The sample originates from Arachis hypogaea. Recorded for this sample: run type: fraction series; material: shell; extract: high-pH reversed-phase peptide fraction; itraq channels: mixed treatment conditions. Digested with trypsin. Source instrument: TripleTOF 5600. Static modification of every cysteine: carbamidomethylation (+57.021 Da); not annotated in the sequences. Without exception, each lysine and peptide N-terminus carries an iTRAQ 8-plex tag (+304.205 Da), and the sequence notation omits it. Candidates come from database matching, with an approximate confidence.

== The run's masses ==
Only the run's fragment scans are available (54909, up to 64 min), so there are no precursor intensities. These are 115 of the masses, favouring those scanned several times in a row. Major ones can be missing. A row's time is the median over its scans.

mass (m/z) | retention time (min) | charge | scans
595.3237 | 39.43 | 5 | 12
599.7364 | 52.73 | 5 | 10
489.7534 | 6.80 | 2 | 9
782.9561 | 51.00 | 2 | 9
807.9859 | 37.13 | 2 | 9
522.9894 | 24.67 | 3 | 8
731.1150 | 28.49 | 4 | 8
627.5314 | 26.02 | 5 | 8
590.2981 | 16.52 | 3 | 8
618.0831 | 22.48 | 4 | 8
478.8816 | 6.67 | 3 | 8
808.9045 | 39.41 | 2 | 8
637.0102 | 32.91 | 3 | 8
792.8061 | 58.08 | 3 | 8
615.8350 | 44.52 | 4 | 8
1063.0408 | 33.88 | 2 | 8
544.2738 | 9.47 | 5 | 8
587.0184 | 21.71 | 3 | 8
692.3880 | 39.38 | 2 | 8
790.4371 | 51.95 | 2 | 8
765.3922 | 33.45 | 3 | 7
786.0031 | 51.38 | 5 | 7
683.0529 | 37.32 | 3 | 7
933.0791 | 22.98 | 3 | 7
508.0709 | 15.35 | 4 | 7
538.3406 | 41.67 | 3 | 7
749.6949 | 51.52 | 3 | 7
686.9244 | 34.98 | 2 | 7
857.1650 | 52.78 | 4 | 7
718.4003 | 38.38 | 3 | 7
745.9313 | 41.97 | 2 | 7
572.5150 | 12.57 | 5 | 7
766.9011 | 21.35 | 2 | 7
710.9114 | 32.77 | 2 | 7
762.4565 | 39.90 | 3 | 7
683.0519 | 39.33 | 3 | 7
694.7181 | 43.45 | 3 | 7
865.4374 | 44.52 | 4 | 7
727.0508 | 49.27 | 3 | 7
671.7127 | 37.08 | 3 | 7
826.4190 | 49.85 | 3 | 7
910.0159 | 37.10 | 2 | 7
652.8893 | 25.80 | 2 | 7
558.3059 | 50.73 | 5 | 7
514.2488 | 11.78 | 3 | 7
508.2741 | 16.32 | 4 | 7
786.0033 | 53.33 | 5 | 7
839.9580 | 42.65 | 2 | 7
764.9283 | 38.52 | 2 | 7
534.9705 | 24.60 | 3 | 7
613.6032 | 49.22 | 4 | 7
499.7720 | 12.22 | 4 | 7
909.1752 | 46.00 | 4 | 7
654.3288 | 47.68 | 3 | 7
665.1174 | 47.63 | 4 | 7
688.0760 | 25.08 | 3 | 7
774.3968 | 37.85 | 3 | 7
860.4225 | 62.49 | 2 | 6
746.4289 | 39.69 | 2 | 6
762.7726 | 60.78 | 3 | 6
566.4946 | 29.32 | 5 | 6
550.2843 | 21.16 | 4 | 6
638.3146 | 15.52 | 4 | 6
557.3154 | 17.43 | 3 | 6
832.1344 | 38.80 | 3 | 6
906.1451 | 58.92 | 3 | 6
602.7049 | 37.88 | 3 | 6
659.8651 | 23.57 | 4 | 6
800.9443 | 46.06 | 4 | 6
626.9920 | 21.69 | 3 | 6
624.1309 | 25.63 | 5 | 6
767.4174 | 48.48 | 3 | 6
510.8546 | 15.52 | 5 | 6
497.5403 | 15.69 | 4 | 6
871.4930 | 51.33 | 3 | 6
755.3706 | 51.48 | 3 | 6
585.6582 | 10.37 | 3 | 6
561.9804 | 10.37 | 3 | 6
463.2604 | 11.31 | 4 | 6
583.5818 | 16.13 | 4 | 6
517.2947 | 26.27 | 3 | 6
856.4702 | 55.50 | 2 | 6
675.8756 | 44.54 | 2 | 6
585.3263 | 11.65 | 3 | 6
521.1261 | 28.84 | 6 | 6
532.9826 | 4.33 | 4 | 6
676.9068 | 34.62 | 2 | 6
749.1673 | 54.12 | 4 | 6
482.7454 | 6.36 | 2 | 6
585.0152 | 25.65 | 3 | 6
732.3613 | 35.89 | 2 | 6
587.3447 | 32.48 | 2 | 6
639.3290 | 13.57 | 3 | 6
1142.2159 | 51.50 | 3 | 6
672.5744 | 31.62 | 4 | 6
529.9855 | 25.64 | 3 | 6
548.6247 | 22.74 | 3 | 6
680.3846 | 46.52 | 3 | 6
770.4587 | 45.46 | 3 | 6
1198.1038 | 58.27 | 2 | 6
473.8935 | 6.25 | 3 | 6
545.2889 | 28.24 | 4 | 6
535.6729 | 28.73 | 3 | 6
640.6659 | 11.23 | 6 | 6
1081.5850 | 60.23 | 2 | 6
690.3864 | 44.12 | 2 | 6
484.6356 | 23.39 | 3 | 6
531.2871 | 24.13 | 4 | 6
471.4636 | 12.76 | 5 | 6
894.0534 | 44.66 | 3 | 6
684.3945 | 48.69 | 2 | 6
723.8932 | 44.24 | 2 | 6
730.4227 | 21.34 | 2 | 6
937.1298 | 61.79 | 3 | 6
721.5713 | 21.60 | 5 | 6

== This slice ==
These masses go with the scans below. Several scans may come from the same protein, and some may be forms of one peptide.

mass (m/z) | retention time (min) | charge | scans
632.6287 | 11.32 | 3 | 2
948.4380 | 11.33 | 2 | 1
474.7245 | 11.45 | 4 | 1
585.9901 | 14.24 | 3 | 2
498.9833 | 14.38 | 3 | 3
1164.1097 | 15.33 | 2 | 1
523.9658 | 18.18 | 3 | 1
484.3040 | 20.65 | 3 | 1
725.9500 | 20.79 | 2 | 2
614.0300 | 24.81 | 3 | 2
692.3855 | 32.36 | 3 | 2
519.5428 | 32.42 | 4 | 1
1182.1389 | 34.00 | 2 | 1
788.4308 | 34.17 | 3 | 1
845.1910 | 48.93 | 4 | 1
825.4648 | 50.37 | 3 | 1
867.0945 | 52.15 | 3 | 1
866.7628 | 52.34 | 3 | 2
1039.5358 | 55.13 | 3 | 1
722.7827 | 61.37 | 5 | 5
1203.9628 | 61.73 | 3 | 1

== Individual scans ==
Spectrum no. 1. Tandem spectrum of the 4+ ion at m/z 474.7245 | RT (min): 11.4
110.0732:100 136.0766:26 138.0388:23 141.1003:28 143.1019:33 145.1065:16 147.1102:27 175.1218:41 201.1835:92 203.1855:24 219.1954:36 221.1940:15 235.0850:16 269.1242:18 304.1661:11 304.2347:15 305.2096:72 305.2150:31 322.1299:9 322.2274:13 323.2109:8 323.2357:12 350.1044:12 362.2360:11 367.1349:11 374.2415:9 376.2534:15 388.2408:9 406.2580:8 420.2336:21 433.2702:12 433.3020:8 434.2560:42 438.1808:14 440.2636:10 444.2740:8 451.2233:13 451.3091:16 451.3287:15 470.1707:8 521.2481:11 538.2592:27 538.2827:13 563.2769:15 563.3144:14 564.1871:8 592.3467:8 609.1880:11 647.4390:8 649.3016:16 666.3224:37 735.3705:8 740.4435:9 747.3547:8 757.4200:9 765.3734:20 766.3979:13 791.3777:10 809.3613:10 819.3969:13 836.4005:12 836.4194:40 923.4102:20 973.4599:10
Matched peaks: 175.1218 (y1 +R); 304.1661 (y2 +E); 451.2233 (y3 +F); 538.2592 (y4 +S); 666.3224 (y5 +Q); 836.4194 (y7 +AV); 434.2560 (b1 +E); 809.3613 (b4 +EMD); 923.4102 (b5 +N); 649.3016 (y5-NH3); 819.3969 (y7-NH3); 406.2580 (a1); 367.1349 (int. DNH); 110.0732 (immonium H); 305.2150 (cleaved tag)
Assignment: EEMDNHAVQSFER 99%
From: Acetoacetyl-coenzyme A thiolase (ACAT, A0A0R4UZT6)

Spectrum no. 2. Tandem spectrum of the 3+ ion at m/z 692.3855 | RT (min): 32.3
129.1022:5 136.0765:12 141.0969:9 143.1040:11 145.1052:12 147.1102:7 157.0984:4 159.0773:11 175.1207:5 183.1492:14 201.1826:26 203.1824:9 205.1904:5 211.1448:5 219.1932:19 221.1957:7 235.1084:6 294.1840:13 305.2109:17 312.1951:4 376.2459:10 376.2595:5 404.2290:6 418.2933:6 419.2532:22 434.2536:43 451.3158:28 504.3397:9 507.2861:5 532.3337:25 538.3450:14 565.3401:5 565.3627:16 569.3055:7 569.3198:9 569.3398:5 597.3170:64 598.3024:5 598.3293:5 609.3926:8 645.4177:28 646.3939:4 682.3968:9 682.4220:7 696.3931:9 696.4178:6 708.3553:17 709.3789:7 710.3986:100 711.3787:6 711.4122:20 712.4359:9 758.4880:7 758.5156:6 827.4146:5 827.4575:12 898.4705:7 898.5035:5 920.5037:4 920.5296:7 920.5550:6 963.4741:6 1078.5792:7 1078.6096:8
Matched peaks: 451.3158 (y1 +K); 565.3627 (y2 +N); 712.4359 (y3 +F); 827.4575 (y4 +D); 898.5035 (y5 +A); 434.2536 (b1 +E); 597.3170 (b2 +Y); 710.3986 (b3 +L); 920.5296 (b5 +PI); 1078.6096 (b7 +TG); 569.3198 (a2); 682.3968 (a3); 129.1022 (int. GV-CO); 157.0984 (int. GV); 159.0773 (int. TG); 183.1492 (int. LP-CO); 211.1448 (int. LP); 136.0765 (immonium Y); 305.2109 (cleaved tag)
Assignment: EYLPITGVADFNK 99%
From: Aspartate aminotransferase (Ahy_A10g048140, A0A445B4C1)

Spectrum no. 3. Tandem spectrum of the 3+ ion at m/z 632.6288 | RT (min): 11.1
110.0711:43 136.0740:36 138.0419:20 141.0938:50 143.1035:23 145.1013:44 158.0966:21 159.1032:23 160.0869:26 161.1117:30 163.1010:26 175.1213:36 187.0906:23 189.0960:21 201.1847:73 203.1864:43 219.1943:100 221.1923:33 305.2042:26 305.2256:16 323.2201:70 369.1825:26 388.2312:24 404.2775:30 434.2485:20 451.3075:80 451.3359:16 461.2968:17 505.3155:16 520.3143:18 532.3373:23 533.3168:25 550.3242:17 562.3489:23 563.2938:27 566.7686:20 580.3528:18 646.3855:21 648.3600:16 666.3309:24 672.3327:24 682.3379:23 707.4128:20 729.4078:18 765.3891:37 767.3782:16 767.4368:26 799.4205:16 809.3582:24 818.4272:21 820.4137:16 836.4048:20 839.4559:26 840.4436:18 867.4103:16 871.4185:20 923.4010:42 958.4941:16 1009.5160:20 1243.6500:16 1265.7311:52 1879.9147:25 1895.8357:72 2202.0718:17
Same neutral mass as scan 1, at another charge and at about the same time. The peaks in common include that scan's b1, b4, b5, y1, y5 and y7.
Matched peaks: 175.1213 (y1 +R); 666.3309 (y5); 765.3891 (y6 +V); 836.4048 (y7 +A); 434.2485 (b1 +E); 563.2938 (b2 +E); 809.3582 (b4 +MD); 923.4010 (b5 +N); 818.4272 (y7-H2O); 110.0711 (immonium H)
Assignment: EEMDNHAVQSFER 90%
From: Acetoacetyl-coenzyme A thiolase (ACAT, A0A0R4UZT6)

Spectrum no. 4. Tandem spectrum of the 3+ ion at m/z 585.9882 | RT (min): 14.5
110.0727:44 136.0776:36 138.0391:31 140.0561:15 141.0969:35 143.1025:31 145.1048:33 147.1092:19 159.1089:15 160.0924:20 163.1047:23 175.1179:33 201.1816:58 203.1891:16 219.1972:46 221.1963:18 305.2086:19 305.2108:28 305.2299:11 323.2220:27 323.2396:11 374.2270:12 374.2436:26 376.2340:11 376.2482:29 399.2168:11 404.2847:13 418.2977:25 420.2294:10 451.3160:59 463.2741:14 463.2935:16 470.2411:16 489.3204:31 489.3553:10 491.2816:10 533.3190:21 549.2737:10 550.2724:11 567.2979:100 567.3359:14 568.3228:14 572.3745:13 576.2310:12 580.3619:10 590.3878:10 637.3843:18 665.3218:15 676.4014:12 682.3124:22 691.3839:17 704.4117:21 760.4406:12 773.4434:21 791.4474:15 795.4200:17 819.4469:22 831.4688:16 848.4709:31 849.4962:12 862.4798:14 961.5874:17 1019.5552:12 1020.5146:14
Matched peaks: 175.1179 (y1 +R); 399.2168 (y3 +SH); 470.2411 (y4 +A); 567.2979 (y5 +P); 682.3124 (y6 +D); 795.4200 (y7 +I); 376.2482 (b1 +A); 590.3878 (b3 +LT); 704.4117 (b4 +N); 791.4474 (b5 +S); 848.4709 (b6 +G); 550.2724 (y5-NH3); 572.3745 (b3-H2O); 773.4434 (b5-H2O); 110.0727 (immonium H); 305.2108 (cleaved tag)
Assignment: ALTNSGLIDPASHR 99%
From: 2Fe-2S ferredoxin-type domain-containing protein (Ahy_B09g095250, A0A444XE35)

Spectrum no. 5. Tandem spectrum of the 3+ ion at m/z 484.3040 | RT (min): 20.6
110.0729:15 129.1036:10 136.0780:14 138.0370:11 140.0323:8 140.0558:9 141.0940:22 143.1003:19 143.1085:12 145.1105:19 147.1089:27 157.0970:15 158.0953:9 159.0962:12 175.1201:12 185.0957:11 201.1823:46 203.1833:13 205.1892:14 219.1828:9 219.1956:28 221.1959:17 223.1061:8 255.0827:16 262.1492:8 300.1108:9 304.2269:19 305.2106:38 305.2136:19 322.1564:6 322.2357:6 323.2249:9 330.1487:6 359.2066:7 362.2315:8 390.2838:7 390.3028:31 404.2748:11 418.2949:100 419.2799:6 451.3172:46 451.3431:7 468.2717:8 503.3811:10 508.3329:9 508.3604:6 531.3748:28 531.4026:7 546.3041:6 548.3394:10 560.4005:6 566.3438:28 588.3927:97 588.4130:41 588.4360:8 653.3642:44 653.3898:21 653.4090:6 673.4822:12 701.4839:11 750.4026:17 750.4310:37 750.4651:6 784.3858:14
Matched peaks: 451.3172 (y1 +K); 566.3438 (y2 +D); 750.4310 (y4 +PS); 418.2949 (b1 +L); 531.3748 (b2 +L); 588.3927 (b3 +G); 701.4839 (b4 +I); 548.3394 (y2-H2O); 390.3028 (a1); 503.3811 (a2); 560.4005 (a3); 305.2106 (cleaved tag)
Assignment: LLGIPSDK 99%
From: Acetoacetyl-coenzyme A thiolase (ACAT, A0A0R4UZT6)

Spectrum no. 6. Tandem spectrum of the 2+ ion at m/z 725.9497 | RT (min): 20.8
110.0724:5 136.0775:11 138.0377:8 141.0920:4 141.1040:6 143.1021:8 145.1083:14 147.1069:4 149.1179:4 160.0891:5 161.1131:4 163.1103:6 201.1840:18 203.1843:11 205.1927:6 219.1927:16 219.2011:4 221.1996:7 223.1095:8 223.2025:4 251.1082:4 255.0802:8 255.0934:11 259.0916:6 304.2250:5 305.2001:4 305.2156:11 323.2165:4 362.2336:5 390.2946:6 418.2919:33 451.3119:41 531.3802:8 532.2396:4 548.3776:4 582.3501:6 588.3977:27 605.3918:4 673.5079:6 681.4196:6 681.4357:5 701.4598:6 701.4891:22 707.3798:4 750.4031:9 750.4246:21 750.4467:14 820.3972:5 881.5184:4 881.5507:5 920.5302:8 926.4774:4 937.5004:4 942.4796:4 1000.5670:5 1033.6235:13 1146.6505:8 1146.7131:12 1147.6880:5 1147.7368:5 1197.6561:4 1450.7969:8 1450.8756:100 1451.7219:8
The same neutral mass as scan 5, at another charge and at about the same time. The peaks in common include that scan's b1, b2, b3, b4, y1 and y4.
Matched peaks: 451.3119 (y1 +K); 750.4246 (y4 +PSD); 920.5302 (y6 +GI); 1033.6235 (y7 +L); 418.2919 (b1 +L); 531.3802 (b2 +L); 588.3977 (b3 +G); 701.4891 (b4 +I); 390.2946 (a1)
Assignment: LLGIPSDK 99%
From: Acetoacetyl-coenzyme A thiolase (ACAT, A0A0R4UZT6)

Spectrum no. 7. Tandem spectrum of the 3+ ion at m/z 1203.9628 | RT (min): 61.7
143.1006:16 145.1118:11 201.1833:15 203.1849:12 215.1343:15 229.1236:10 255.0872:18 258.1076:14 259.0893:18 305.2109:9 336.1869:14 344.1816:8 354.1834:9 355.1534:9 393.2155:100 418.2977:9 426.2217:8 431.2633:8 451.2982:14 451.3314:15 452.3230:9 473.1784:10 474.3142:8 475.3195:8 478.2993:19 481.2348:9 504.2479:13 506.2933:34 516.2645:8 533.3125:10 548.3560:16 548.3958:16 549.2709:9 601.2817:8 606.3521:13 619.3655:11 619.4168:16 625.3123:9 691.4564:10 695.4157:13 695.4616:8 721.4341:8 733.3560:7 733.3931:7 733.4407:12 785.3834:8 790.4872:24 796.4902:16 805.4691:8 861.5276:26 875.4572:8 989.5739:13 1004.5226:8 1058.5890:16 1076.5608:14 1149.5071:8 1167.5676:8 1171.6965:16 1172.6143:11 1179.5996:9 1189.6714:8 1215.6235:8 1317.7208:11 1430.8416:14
Matched peaks: 619.4168 (y3 +APK); 733.4407 (y4 +N); 475.3195 (b2 +AV); 606.3521 (b3 +M); 790.4872 (b5 +LA); 861.5276 (b6 +A); 989.5739 (b7 +Q); 1189.6714 (b9 +SI); 1430.8416 (b11 +QL); 733.3560 (y12-H2O++); 1058.5890 (b8-H2O); 1171.6965 (b9-H2O); 305.2109 (cleaved tag)
Assignment: AVMLAAQSIQLGLNDVVVAGGMESMSNAPK 90%
From: Acetoacetyl-coenzyme A thiolase (ACAT, A0A0R4UZT6)

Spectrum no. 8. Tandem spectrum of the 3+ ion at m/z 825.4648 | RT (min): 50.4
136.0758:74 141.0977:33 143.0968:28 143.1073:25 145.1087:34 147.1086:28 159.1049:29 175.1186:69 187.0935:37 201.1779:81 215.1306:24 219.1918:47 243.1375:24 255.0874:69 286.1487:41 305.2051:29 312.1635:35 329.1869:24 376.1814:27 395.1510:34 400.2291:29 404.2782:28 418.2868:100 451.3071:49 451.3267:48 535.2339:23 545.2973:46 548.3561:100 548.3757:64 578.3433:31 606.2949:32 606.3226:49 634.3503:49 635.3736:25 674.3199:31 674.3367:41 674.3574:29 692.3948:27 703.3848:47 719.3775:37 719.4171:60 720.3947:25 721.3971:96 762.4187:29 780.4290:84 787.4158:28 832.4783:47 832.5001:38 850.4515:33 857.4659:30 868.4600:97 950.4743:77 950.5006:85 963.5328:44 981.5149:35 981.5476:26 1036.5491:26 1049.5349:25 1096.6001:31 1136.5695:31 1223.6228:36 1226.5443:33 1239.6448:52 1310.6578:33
Matched peaks: 451.3267 (y1 +K); 548.3757 (y2 +P); 578.3433 (b3 +SSV); 780.4290 (b5 +TT); 1239.6448 (b10); 762.4187 (b5-H2O)
Assignment: SSVTTPSAFGAVASFLVPK 35% / LRLPHSTVFRPPHHYRR isolated at M+1 5%
The fragments do not clearly separate these candidates.
From: Stromal processing peptidase, chloroplastic (Ahy_B05g078707, A0A444Z7U2), if the peptide is right

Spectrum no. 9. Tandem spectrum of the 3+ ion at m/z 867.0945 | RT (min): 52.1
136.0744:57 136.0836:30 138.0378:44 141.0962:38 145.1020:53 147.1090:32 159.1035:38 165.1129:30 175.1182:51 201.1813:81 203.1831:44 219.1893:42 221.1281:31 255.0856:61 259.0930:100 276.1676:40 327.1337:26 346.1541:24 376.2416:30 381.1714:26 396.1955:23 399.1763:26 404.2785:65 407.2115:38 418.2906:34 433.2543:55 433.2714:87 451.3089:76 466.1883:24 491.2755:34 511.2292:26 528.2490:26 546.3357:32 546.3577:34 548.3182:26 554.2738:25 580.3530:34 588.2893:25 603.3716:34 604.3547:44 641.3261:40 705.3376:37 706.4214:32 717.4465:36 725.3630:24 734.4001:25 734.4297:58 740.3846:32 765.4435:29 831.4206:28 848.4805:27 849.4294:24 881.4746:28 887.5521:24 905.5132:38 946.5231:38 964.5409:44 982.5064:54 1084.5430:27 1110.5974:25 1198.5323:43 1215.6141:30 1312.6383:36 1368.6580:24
Matched peaks: 175.1182 (y1 +R); 276.1676 (y2 +T); 407.2115 (y3 +M); 554.2738 (y4 +F); 740.3846 (y6 +VS); 1198.5323 (y10); 1368.6580 (y12 +GL); 433.2714 (b1 +Q); 546.3577 (b2 +I); 603.3716 (b3 +G); 734.4297 (b4 +M); 881.4746 (b5 +F); 964.5409 (b6-H2O); 706.4214 (a4)
Assignment: QIGMFTFTGLNSEQVSFMTR isolated at M+1 90%
From: Aspartate aminotransferase (Ahy_A10g048140, A0A445B4C1)

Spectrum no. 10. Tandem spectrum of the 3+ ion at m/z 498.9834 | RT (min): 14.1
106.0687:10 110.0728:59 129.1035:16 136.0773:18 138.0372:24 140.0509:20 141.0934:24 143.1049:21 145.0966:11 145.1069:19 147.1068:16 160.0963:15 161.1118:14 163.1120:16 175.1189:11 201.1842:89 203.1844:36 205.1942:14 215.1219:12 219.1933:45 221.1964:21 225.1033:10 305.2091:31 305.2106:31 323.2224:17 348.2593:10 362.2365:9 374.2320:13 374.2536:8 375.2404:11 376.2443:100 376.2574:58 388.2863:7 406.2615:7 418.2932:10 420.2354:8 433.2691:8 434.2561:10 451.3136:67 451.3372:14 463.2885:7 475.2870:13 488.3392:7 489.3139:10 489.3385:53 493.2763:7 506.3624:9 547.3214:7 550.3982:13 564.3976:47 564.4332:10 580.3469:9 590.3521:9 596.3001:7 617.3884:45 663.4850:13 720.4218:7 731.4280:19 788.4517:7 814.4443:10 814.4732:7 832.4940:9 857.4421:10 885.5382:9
Matched peaks: 451.3136 (y1 +K); 564.3976 (y2 +L); 376.2443 (b1 +A); 617.3884 (b3 +LQ); 731.4280 (b4 +N); 814.4732 (b5-H2O); 305.2106 (cleaved tag)
Assignment: ALQNTVLK 99%
From: Fructose-bisphosphate aldolase (Ahy_B09g099913, A0A444XV97)

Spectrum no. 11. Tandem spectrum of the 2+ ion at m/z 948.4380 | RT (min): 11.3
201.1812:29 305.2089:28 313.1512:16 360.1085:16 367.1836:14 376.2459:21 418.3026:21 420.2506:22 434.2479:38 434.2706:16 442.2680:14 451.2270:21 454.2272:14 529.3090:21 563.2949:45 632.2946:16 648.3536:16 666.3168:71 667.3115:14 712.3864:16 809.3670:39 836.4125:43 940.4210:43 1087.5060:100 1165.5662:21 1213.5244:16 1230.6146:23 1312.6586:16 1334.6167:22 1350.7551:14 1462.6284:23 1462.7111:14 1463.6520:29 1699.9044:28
The same neutral mass as scan 3, at another charge and at about the same time. Shared peaks include that scan's b1, b2, b4, y5 and y7.
Matched peaks: 451.2270 (y3 +FER); 666.3168 (y5 +QS); 836.4125 (y7 +AV); 1087.5060 (y9 +NH); 667.3115 (y11++ +MD); 1462.6284 (y12 +E); 434.2479 (b1 +E); 563.2949 (b2 +E); 809.3670 (b4 +MD); 1213.5244 (b8-NH3); 305.2089 (cleaved tag)
Assignment: EEMDNHAVQSFER 99%
From: Acetoacetyl-coenzyme A thiolase (ACAT, A0A0R4UZT6)

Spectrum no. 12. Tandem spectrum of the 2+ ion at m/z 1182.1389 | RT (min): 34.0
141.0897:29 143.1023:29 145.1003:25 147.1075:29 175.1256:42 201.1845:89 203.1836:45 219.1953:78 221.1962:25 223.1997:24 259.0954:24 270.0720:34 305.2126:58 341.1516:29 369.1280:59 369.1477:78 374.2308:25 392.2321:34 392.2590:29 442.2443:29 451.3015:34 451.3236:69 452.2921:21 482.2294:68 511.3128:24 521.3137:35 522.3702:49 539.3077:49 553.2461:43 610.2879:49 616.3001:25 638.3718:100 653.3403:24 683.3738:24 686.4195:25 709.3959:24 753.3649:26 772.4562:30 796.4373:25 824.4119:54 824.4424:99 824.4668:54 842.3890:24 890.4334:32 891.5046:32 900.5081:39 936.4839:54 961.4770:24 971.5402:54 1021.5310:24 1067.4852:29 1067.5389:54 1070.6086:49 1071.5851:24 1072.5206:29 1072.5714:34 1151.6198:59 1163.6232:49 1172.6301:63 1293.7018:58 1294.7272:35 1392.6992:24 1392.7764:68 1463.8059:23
Matched peaks: 451.3236 (y1 +K); 772.4562 (y4 +SYA); 900.5081 (y5 +Q); 971.5402 (y6 +A); 1070.6086 (y7 +V); 539.3077 (b2 +SF); 638.3718 (b3 +V); 824.4424 (b5 +AD); 1067.5389 (b8 +GGE); 1293.7018 (b10 +LL); 1392.7764 (b11 +V); 1463.8059 (b12 +A); 511.3128 (a2); 305.2126 (cleaved tag)
Assignment: SFVADGGELLVAQSYAK 99%
From: Aspartate aminotransferase (Ahy_A10g048140, A0A445B4C1)

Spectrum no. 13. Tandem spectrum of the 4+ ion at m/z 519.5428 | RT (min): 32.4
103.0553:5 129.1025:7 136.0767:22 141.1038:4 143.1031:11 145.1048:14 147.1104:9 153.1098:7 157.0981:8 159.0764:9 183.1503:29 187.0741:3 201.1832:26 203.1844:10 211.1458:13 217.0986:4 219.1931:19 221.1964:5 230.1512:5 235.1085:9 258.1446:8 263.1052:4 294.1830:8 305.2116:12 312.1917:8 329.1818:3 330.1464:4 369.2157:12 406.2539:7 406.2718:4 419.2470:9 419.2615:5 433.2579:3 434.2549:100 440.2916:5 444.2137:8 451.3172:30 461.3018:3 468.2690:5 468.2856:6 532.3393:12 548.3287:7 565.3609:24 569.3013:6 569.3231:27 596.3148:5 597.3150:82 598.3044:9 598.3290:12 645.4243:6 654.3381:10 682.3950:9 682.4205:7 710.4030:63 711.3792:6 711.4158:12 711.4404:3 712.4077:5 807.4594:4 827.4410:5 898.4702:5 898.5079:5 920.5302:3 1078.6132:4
The same neutral mass as scan 2, at another charge and at about the same time. Shared peaks include that scan's b2, b3, b5, b7, y1, y2, y4 and y5.
Matched peaks: 451.3172 (y1 +K); 565.3609 (y2 +N); 827.4410 (y4 +DF); 898.5079 (y5 +A); 434.2549 (b1 +E); 597.3150 (b2 +Y); 710.4030 (b3 +L); 807.4594 (b4 +P); 920.5302 (b5 +I); 1078.6132 (b7 +TG); 548.3287 (y2-NH3); 406.2539 (a1); 569.3231 (a2); 682.3950 (a3); 129.1025 (int. GV-CO); 157.0981 (int. GV); 159.0764 (int. TG); 183.1503 (int. LP-CO); 211.1458 (int. LP); 258.1446 (int. TGV); 294.1830 (int. PIT-H2O); 312.1917 (int. PIT); 329.1818 (int. TGVA); 369.2157 (int. PITG); 136.0767 (immonium Y); 305.2116 (cleaved tag)
Assignment: EYLPITGVADFNK 99%
From: Aspartate aminotransferase (Ahy_A10g048140, A0A445B4C1)

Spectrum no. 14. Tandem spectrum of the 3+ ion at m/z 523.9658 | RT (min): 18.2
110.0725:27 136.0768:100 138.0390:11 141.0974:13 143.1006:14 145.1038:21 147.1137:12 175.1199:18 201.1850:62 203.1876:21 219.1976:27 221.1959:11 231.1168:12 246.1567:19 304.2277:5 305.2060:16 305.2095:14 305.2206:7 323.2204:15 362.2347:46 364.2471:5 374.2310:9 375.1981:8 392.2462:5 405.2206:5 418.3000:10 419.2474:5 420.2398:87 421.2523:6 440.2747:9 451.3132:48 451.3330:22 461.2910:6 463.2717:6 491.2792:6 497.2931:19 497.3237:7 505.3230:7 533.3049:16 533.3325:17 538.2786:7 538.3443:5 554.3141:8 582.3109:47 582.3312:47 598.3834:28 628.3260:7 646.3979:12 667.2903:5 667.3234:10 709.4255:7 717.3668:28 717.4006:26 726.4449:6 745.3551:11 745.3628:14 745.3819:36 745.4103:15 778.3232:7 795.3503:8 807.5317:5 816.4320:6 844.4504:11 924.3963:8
Matched peaks: 451.3132 (y1 +K); 598.3834 (y2 +F); 726.4449 (y3 +Q); 362.2347 (b1 +G); 582.3109 (b3 +YG); 745.3819 (b4 +Y); 844.4504 (b5 +V); 709.4255 (y3-NH3); 136.0768 (immonium Y)
Assignment: GYGYVQFK 99%
From: RRM domain-containing protein (Ahy_A07g036881, A0A445CH82)

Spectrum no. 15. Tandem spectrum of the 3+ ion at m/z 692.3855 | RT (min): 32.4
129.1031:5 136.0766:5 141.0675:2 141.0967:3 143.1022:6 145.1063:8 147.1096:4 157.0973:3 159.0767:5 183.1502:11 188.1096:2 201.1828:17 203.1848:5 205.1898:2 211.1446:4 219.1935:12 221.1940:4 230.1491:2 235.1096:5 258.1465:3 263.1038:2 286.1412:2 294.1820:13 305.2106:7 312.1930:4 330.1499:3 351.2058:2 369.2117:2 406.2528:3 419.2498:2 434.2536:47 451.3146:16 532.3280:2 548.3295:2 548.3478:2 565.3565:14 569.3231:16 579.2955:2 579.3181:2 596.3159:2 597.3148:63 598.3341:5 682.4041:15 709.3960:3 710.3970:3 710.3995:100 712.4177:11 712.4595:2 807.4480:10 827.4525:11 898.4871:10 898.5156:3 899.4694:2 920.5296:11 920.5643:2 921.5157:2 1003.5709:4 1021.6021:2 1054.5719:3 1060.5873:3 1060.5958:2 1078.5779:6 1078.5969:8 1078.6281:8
Same precursor as scan 2 and at about the same time. The peaks in common include scan 2's b2, b3, b5, b7, y1, y2, y4 and y5.
Matched peaks: 451.3146 (y1 +K); 565.3565 (y2 +N); 712.4177 (y3 +F); 827.4525 (y4 +D); 898.4871 (y5 +A); 1054.5719 (y7 +GV); 434.2536 (b1 +E); 597.3148 (b2 +Y); 710.3995 (b3 +L); 807.4480 (b4 +P); 920.5296 (b5 +I); 1078.5969 (b7 +TG); 548.3295 (y2-NH3); 579.2955 (b2-H2O); 1003.5709 (b6-H2O); 1060.5958 (b7-H2O); 406.2528 (a1); 569.3231 (a2); 682.4041 (a3); 157.0973 (int. GV); 159.0767 (int. TG); 211.1446 (int. LP); 369.2117 (int. PITG); 136.0766 (immonium Y); 305.2106 (cleaved tag)
Assignment: EYLPITGVADFNK 99%
From: Aspartate aminotransferase (Ahy_A10g048140, A0A445B4C1)

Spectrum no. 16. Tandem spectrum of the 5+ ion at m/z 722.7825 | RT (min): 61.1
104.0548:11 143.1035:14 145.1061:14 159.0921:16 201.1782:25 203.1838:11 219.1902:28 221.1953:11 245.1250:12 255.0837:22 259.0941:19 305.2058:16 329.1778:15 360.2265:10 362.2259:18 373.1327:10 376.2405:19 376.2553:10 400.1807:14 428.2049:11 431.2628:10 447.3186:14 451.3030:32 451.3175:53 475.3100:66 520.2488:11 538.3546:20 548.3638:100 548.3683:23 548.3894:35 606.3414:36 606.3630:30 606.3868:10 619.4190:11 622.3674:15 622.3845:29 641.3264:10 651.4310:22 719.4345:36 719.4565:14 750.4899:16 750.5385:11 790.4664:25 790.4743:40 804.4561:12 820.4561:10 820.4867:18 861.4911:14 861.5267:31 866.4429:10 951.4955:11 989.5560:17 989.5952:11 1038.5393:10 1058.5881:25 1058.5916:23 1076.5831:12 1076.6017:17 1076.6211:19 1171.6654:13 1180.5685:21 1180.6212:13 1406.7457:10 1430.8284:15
The same neutral mass as scan 7, in a different charge state. The peaks in common include scan 7's b2, b3, b5, b6, b7, b11 and y3.
Matched peaks: 451.3175 (y1 +K); 548.3683 (y2 +P); 619.4190 (y3 +A); 820.4867 (y5 +SN); 1038.5393 (y7 +SM); 376.2553 (b1 +A); 475.3100 (b2 +V); 606.3630 (b3 +M); 719.4345 (b4 +L); 790.4743 (b5 +A); 861.5267 (b6 +A); 989.5560 (b7 +Q); 1076.6017 (b8 +S); 1430.8284 (b11 +IQL); 1058.5916 (b8-H2O); 1171.6654 (b9-H2O); 447.3186 (a2); 329.1778 (int. QSI); 400.1807 (int. GLND); 104.0548 (immonium M)
Assignment: AVMLAAQSIQLGLNDVVVAGGMESMSNAPK 90%
From: Acetoacetyl-coenzyme A thiolase (ACAT, A0A0R4UZT6)

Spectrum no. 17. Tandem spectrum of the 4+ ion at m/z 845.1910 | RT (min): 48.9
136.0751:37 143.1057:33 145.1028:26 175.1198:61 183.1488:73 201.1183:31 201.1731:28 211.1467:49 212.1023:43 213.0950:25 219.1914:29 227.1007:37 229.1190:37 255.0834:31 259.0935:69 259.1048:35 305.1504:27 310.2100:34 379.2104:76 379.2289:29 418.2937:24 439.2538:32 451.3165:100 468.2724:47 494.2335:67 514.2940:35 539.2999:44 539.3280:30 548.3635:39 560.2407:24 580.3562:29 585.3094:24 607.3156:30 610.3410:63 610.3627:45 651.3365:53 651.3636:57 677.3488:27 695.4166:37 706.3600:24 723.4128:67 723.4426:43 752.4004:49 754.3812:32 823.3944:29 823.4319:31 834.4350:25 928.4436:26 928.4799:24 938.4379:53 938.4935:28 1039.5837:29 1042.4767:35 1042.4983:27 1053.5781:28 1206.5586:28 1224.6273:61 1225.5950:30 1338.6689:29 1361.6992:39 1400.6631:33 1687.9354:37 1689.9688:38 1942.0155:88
Matched peaks: 175.1198 (y1 +R); 514.2940 (y4 +PIE); 651.3636 (y5 +H); 823.3944 (y7 +GD); 938.4379 (y8 +D); 752.4004 (y13++); 1942.0155 (y17); 468.2724 (b1 +Y); 610.3410 (b3 +AA); 723.4426 (b4 +I); 1224.6273 (b9); 439.2538 (int. PIVE); 136.0751 (immonium Y)
Assignment: YAAISQDNGLVPIVEPEILLDGDHPIER 90%
From: Fructose-bisphosphate aldolase (Ahy_B09g099913, A0A444XV97)

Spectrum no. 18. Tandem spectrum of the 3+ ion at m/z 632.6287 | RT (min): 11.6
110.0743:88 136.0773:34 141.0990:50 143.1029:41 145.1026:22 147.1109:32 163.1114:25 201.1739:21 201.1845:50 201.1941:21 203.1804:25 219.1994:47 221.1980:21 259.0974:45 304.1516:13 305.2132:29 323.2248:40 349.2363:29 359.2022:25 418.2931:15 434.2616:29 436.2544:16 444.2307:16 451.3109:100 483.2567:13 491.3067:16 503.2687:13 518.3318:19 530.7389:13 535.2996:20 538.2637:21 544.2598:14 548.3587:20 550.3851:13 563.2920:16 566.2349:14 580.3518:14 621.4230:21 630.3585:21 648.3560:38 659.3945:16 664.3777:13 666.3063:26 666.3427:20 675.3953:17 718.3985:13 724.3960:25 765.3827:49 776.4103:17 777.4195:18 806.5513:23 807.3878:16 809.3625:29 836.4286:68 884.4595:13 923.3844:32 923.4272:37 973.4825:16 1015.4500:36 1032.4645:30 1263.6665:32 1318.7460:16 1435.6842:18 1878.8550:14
Same precursor as scan 3 and at about the same time. Recurring here: scan 3's b2, b4 and y6.
Matched peaks: 538.2637 (y4); 765.3827 (y6 +VQ); 836.4286 (y7 +A); 973.4825 (y8 +H); 544.2598 (y9++ +N); 434.2616 (b1 +E); 563.2920 (b2 +E); 809.3625 (b4 +MD); 530.7389 (b6++ +NH); 535.2996 (a2); 666.3427 (a3); 305.2132 (cleaved tag)
Assignment: EEMDNHAVQSFER 99%
From: Acetoacetyl-coenzyme A thiolase (ACAT, A0A0R4UZT6)

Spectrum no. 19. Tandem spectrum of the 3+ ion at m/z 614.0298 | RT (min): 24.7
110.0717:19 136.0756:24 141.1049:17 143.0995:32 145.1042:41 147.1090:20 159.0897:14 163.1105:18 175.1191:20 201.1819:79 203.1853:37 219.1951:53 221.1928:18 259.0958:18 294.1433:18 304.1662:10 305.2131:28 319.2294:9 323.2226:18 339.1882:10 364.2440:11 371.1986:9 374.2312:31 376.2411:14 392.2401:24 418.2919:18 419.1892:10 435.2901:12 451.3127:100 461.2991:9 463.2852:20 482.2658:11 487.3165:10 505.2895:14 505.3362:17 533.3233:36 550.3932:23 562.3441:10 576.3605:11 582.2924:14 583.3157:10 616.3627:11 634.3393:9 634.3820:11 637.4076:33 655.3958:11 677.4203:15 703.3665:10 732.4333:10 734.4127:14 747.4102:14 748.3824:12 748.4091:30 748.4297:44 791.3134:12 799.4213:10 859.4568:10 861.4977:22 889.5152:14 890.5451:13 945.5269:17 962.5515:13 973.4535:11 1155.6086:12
Matched peaks: 451.3127 (y1 +K); 550.3932 (y2 +V); 637.4076 (y3 +S); 392.2401 (b1 +S); 505.3362 (b2 +L); 634.3820 (b3 +E); 748.4091 (b4 +N); 861.4977 (b5 +L); 962.5515 (b6 +T); 374.2312 (y4-H2O++); 487.3165 (b2-H2O); 616.3627 (b3-H2O); 945.5269 (b6-NH3); 364.2440 (a1); 305.2131 (cleaved tag)
Assignment: SLENLTLQSVK 99%
From: Stromal processing peptidase, chloroplastic (Ahy_B05g078707, A0A444Z7U2)

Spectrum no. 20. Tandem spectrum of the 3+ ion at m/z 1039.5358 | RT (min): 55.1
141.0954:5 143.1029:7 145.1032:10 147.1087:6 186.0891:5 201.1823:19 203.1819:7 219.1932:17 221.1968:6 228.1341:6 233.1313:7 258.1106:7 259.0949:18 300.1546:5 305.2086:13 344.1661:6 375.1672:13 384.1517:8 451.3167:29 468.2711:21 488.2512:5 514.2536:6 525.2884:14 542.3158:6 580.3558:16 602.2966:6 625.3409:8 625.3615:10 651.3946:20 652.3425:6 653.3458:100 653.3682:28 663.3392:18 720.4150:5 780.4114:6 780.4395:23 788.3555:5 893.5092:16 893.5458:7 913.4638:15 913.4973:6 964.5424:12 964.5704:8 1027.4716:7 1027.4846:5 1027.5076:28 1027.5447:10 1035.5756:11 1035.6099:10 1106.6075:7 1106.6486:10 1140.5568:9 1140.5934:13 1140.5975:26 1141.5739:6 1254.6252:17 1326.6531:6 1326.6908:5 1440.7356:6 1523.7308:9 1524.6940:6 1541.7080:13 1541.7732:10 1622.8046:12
Matched peaks: 451.3167 (y1 +K); 580.3558 (y2 +E); 651.3946 (y3 +A); 780.4395 (y4 +E); 893.5092 (y5 +L); 964.5704 (y6 +A); 1035.6099 (y7 +A); 1106.6486 (y8 +A); 468.2711 (b1 +Y); 525.2884 (b2 +G); 653.3458 (b3 +Q); 913.4638 (b5 +PY); 1027.5076 (b6 +N); 1140.5975 (b7 +I); 1254.6252 (b8 +N); 1541.7732 (b11 +ADT); 1523.7308 (b11-H2O); 1524.6940 (b11-NH3); 1622.8046 (b12-H2O); 625.3615 (a3); 228.1341 (int. NI); 300.1546 (int. GEL); 375.1672 (int. PYN); 488.2512 (int. PYNI); 305.2086 (cleaved tag)
Assignment: YGQPYNINADTVAGELAAALEAEK 99%
From: acetylglutamate kinase (Ahy_B08g089610, A0A444XYC4)

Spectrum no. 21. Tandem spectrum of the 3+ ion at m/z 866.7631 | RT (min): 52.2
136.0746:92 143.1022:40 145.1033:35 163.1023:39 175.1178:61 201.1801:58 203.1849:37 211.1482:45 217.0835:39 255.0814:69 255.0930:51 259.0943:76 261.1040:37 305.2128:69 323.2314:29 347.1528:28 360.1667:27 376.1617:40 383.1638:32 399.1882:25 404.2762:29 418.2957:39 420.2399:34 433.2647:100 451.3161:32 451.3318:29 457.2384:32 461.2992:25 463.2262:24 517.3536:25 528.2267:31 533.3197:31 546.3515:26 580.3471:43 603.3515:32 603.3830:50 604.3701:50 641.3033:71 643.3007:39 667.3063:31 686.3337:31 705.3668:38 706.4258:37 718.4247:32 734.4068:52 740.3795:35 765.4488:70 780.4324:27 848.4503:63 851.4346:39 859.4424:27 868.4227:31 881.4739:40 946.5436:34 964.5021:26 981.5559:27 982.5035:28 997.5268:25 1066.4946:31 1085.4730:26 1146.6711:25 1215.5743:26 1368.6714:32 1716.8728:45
Matched peaks: 175.1178 (y1 +R); 641.3033 (y5); 740.3795 (y6 +V); 868.4227 (y7 +Q); 1368.6714 (y12); 433.2647 (b1 +Q); 546.3515 (b2 +I); 603.3830 (b3 +G); 734.4068 (b4 +M); 881.4739 (b5 +F); 1066.4946 (y9-H2O); 964.5021 (b6-H2O); 305.2128 (cleaved tag)
Assignment: QIGMFTFTGLNSEQVSFMTR 99%
From: Aspartate aminotransferase (Ahy_A10g048140, A0A445B4C1)

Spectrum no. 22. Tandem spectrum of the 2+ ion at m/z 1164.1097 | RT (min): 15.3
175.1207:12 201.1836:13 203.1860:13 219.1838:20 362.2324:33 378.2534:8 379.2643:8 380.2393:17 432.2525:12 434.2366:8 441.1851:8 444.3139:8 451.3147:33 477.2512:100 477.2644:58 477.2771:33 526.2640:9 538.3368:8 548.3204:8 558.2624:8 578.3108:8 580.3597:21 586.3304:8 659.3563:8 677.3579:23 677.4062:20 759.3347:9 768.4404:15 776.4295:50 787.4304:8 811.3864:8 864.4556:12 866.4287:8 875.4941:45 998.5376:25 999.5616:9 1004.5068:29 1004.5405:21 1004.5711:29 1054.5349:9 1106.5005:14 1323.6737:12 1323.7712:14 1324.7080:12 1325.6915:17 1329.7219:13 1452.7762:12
Matched peaks: 451.3147 (y1 +K); 580.3597 (y2 +E); 768.4404 (y4 +ST); 998.5376 (y6 +TE); 1323.6737 (y9 +PID); 362.2324 (b1 +G); 477.2644 (b2 +N[Deamidated]); 578.3108 (b3 +T); 1004.5711 (b7); 1329.7219 (b10 +PID); 659.3563 (b4-H2O)
Assignment: GN[Deamidated]TVVVEPIDTESTEK 99%
From: SAP domain-containing protein (Ahy_A10g050154, A0A445B8P8)

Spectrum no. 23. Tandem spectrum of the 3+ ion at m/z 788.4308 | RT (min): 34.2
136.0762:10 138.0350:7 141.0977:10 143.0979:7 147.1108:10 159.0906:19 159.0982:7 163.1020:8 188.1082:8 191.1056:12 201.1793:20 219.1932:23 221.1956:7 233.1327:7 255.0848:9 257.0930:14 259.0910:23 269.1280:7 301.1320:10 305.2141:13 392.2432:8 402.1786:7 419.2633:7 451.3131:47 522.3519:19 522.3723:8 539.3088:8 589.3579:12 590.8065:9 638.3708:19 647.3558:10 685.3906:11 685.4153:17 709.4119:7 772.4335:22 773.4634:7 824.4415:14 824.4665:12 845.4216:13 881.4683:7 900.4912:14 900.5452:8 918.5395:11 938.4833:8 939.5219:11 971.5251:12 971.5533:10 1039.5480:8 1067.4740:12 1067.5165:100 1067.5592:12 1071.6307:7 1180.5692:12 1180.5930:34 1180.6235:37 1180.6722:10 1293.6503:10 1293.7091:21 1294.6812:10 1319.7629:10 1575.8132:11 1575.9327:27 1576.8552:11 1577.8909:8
Same neutral mass as scan 12, in a different charge state and at about the same time. Recurring here: scan 12's b2, b3, b5, b8, b10, y1, y5 and y6.
Matched peaks: 451.3131 (y1 +K); 522.3519 (y2 +A); 685.4153 (y3 +Y); 772.4335 (y4 +S); 900.4912 (y5 +Q); 971.5533 (y6 +A); 392.2432 (b1 +S); 539.3088 (b2 +F); 638.3708 (b3 +V); 709.4119 (b4 +A); 824.4415 (b5 +D); 881.4683 (b6 +G); 938.4833 (b7 +G); 1067.5165 (b8 +E); 1180.6235 (b9 +L); 1293.7091 (b10 +L); 136.0762 (immonium Y)
Assignment: SFVADGGELLVAQSYAK 99%
From: Aspartate aminotransferase (Ahy_A10g048140, A0A445B4C1)

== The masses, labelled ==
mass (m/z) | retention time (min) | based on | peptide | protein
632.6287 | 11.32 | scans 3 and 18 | EEMDNHAVQSFER | ACAT
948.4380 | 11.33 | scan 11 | EEMDNHAVQSFER | ACAT
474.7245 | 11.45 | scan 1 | EEMDNHAVQSFER | ACAT
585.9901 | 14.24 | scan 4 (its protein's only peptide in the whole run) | ALTNSGLIDPASHR | 2Fe-2S ferredoxin-type domain-containing protein (A0A444XE35) (rests on one peptide)
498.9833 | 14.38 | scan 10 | ALQNTVLK | Fructose-bisphosphate aldolase (A0A444XV97)
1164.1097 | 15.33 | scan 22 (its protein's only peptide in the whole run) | GN[Deamidated]TVVVEPIDTESTEK | SAP domain-containing protein (A0A445B8P8) (rests on one peptide)
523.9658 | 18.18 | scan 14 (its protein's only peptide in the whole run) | GYGYVQFK | RRM domain-containing protein (A0A445CH82) (rests on one peptide)
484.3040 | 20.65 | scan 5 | LLGIPSDK | ACAT
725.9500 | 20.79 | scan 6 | LLGIPSDK | ACAT
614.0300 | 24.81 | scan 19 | SLENLTLQSVK | Stromal processing peptidase, chloroplastic (A0A444Z7U2)
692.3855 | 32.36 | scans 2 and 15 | EYLPITGVADFNK | Aspartate aminotransferase (A0A445B4C1)
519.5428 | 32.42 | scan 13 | EYLPITGVADFNK | Aspartate aminotransferase (A0A445B4C1)
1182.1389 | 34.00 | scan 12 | SFVADGGELLVAQSYAK | Aspartate aminotransferase (A0A445B4C1)
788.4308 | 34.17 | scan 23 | SFVADGGELLVAQSYAK | Aspartate aminotransferase (A0A445B4C1)
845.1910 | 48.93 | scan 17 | YAAISQDNGLVPIVEPEILLDGDHPIER | Fructose-bisphosphate aldolase (A0A444XV97)
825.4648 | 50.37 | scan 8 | SSVTTPSAFGAVASFLVPK (only a guess) | Stromal processing peptidase, chloroplastic (A0A444Z7U2), if the peptide is right
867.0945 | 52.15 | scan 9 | QIGMFTFTGLNSEQVSFMTR isolated at M+1 | Aspartate aminotransferase (A0A445B4C1)
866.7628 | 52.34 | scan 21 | QIGMFTFTGLNSEQVSFMTR | Aspartate aminotransferase (A0A445B4C1)
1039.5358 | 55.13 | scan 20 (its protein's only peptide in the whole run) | YGQPYNINADTVAGELAAALEAEK | acetylglutamate kinase (A0A444XYC4) (rests on one peptide)
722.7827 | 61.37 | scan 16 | AVMLAAQSIQLGLNDVVVAGGMESMSNAPK | ACAT
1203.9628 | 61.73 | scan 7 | AVMLAAQSIQLGLNDVVVAGGMESMSNAPK | ACAT

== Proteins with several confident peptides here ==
- Scans 1, 3, 5, 6, 7, 11, 16 and 18: 3 peptides of Acetoacetyl-coenzyme A thiolase (ACAT, A0A0R4UZT6). These scans cover residues 104-133, 183-195 and 341-348 of its 404 residues.
- Scans 2, 9, 12, 13, 15, 21 and 23: 3 peptides of Aspartate aminotransferase (Ahy_A10g048140, A0A445B4C1). These scans cover residues 152-164, 343-359 and 457-476 of its 513 residues.
- Scans 10 and 17: 2 peptides of Fructose-bisphosphate aldolase (Ahy_B09g099913, A0A444XV97). These scans cover residues 207-234 and 336-343 of its 394 residues.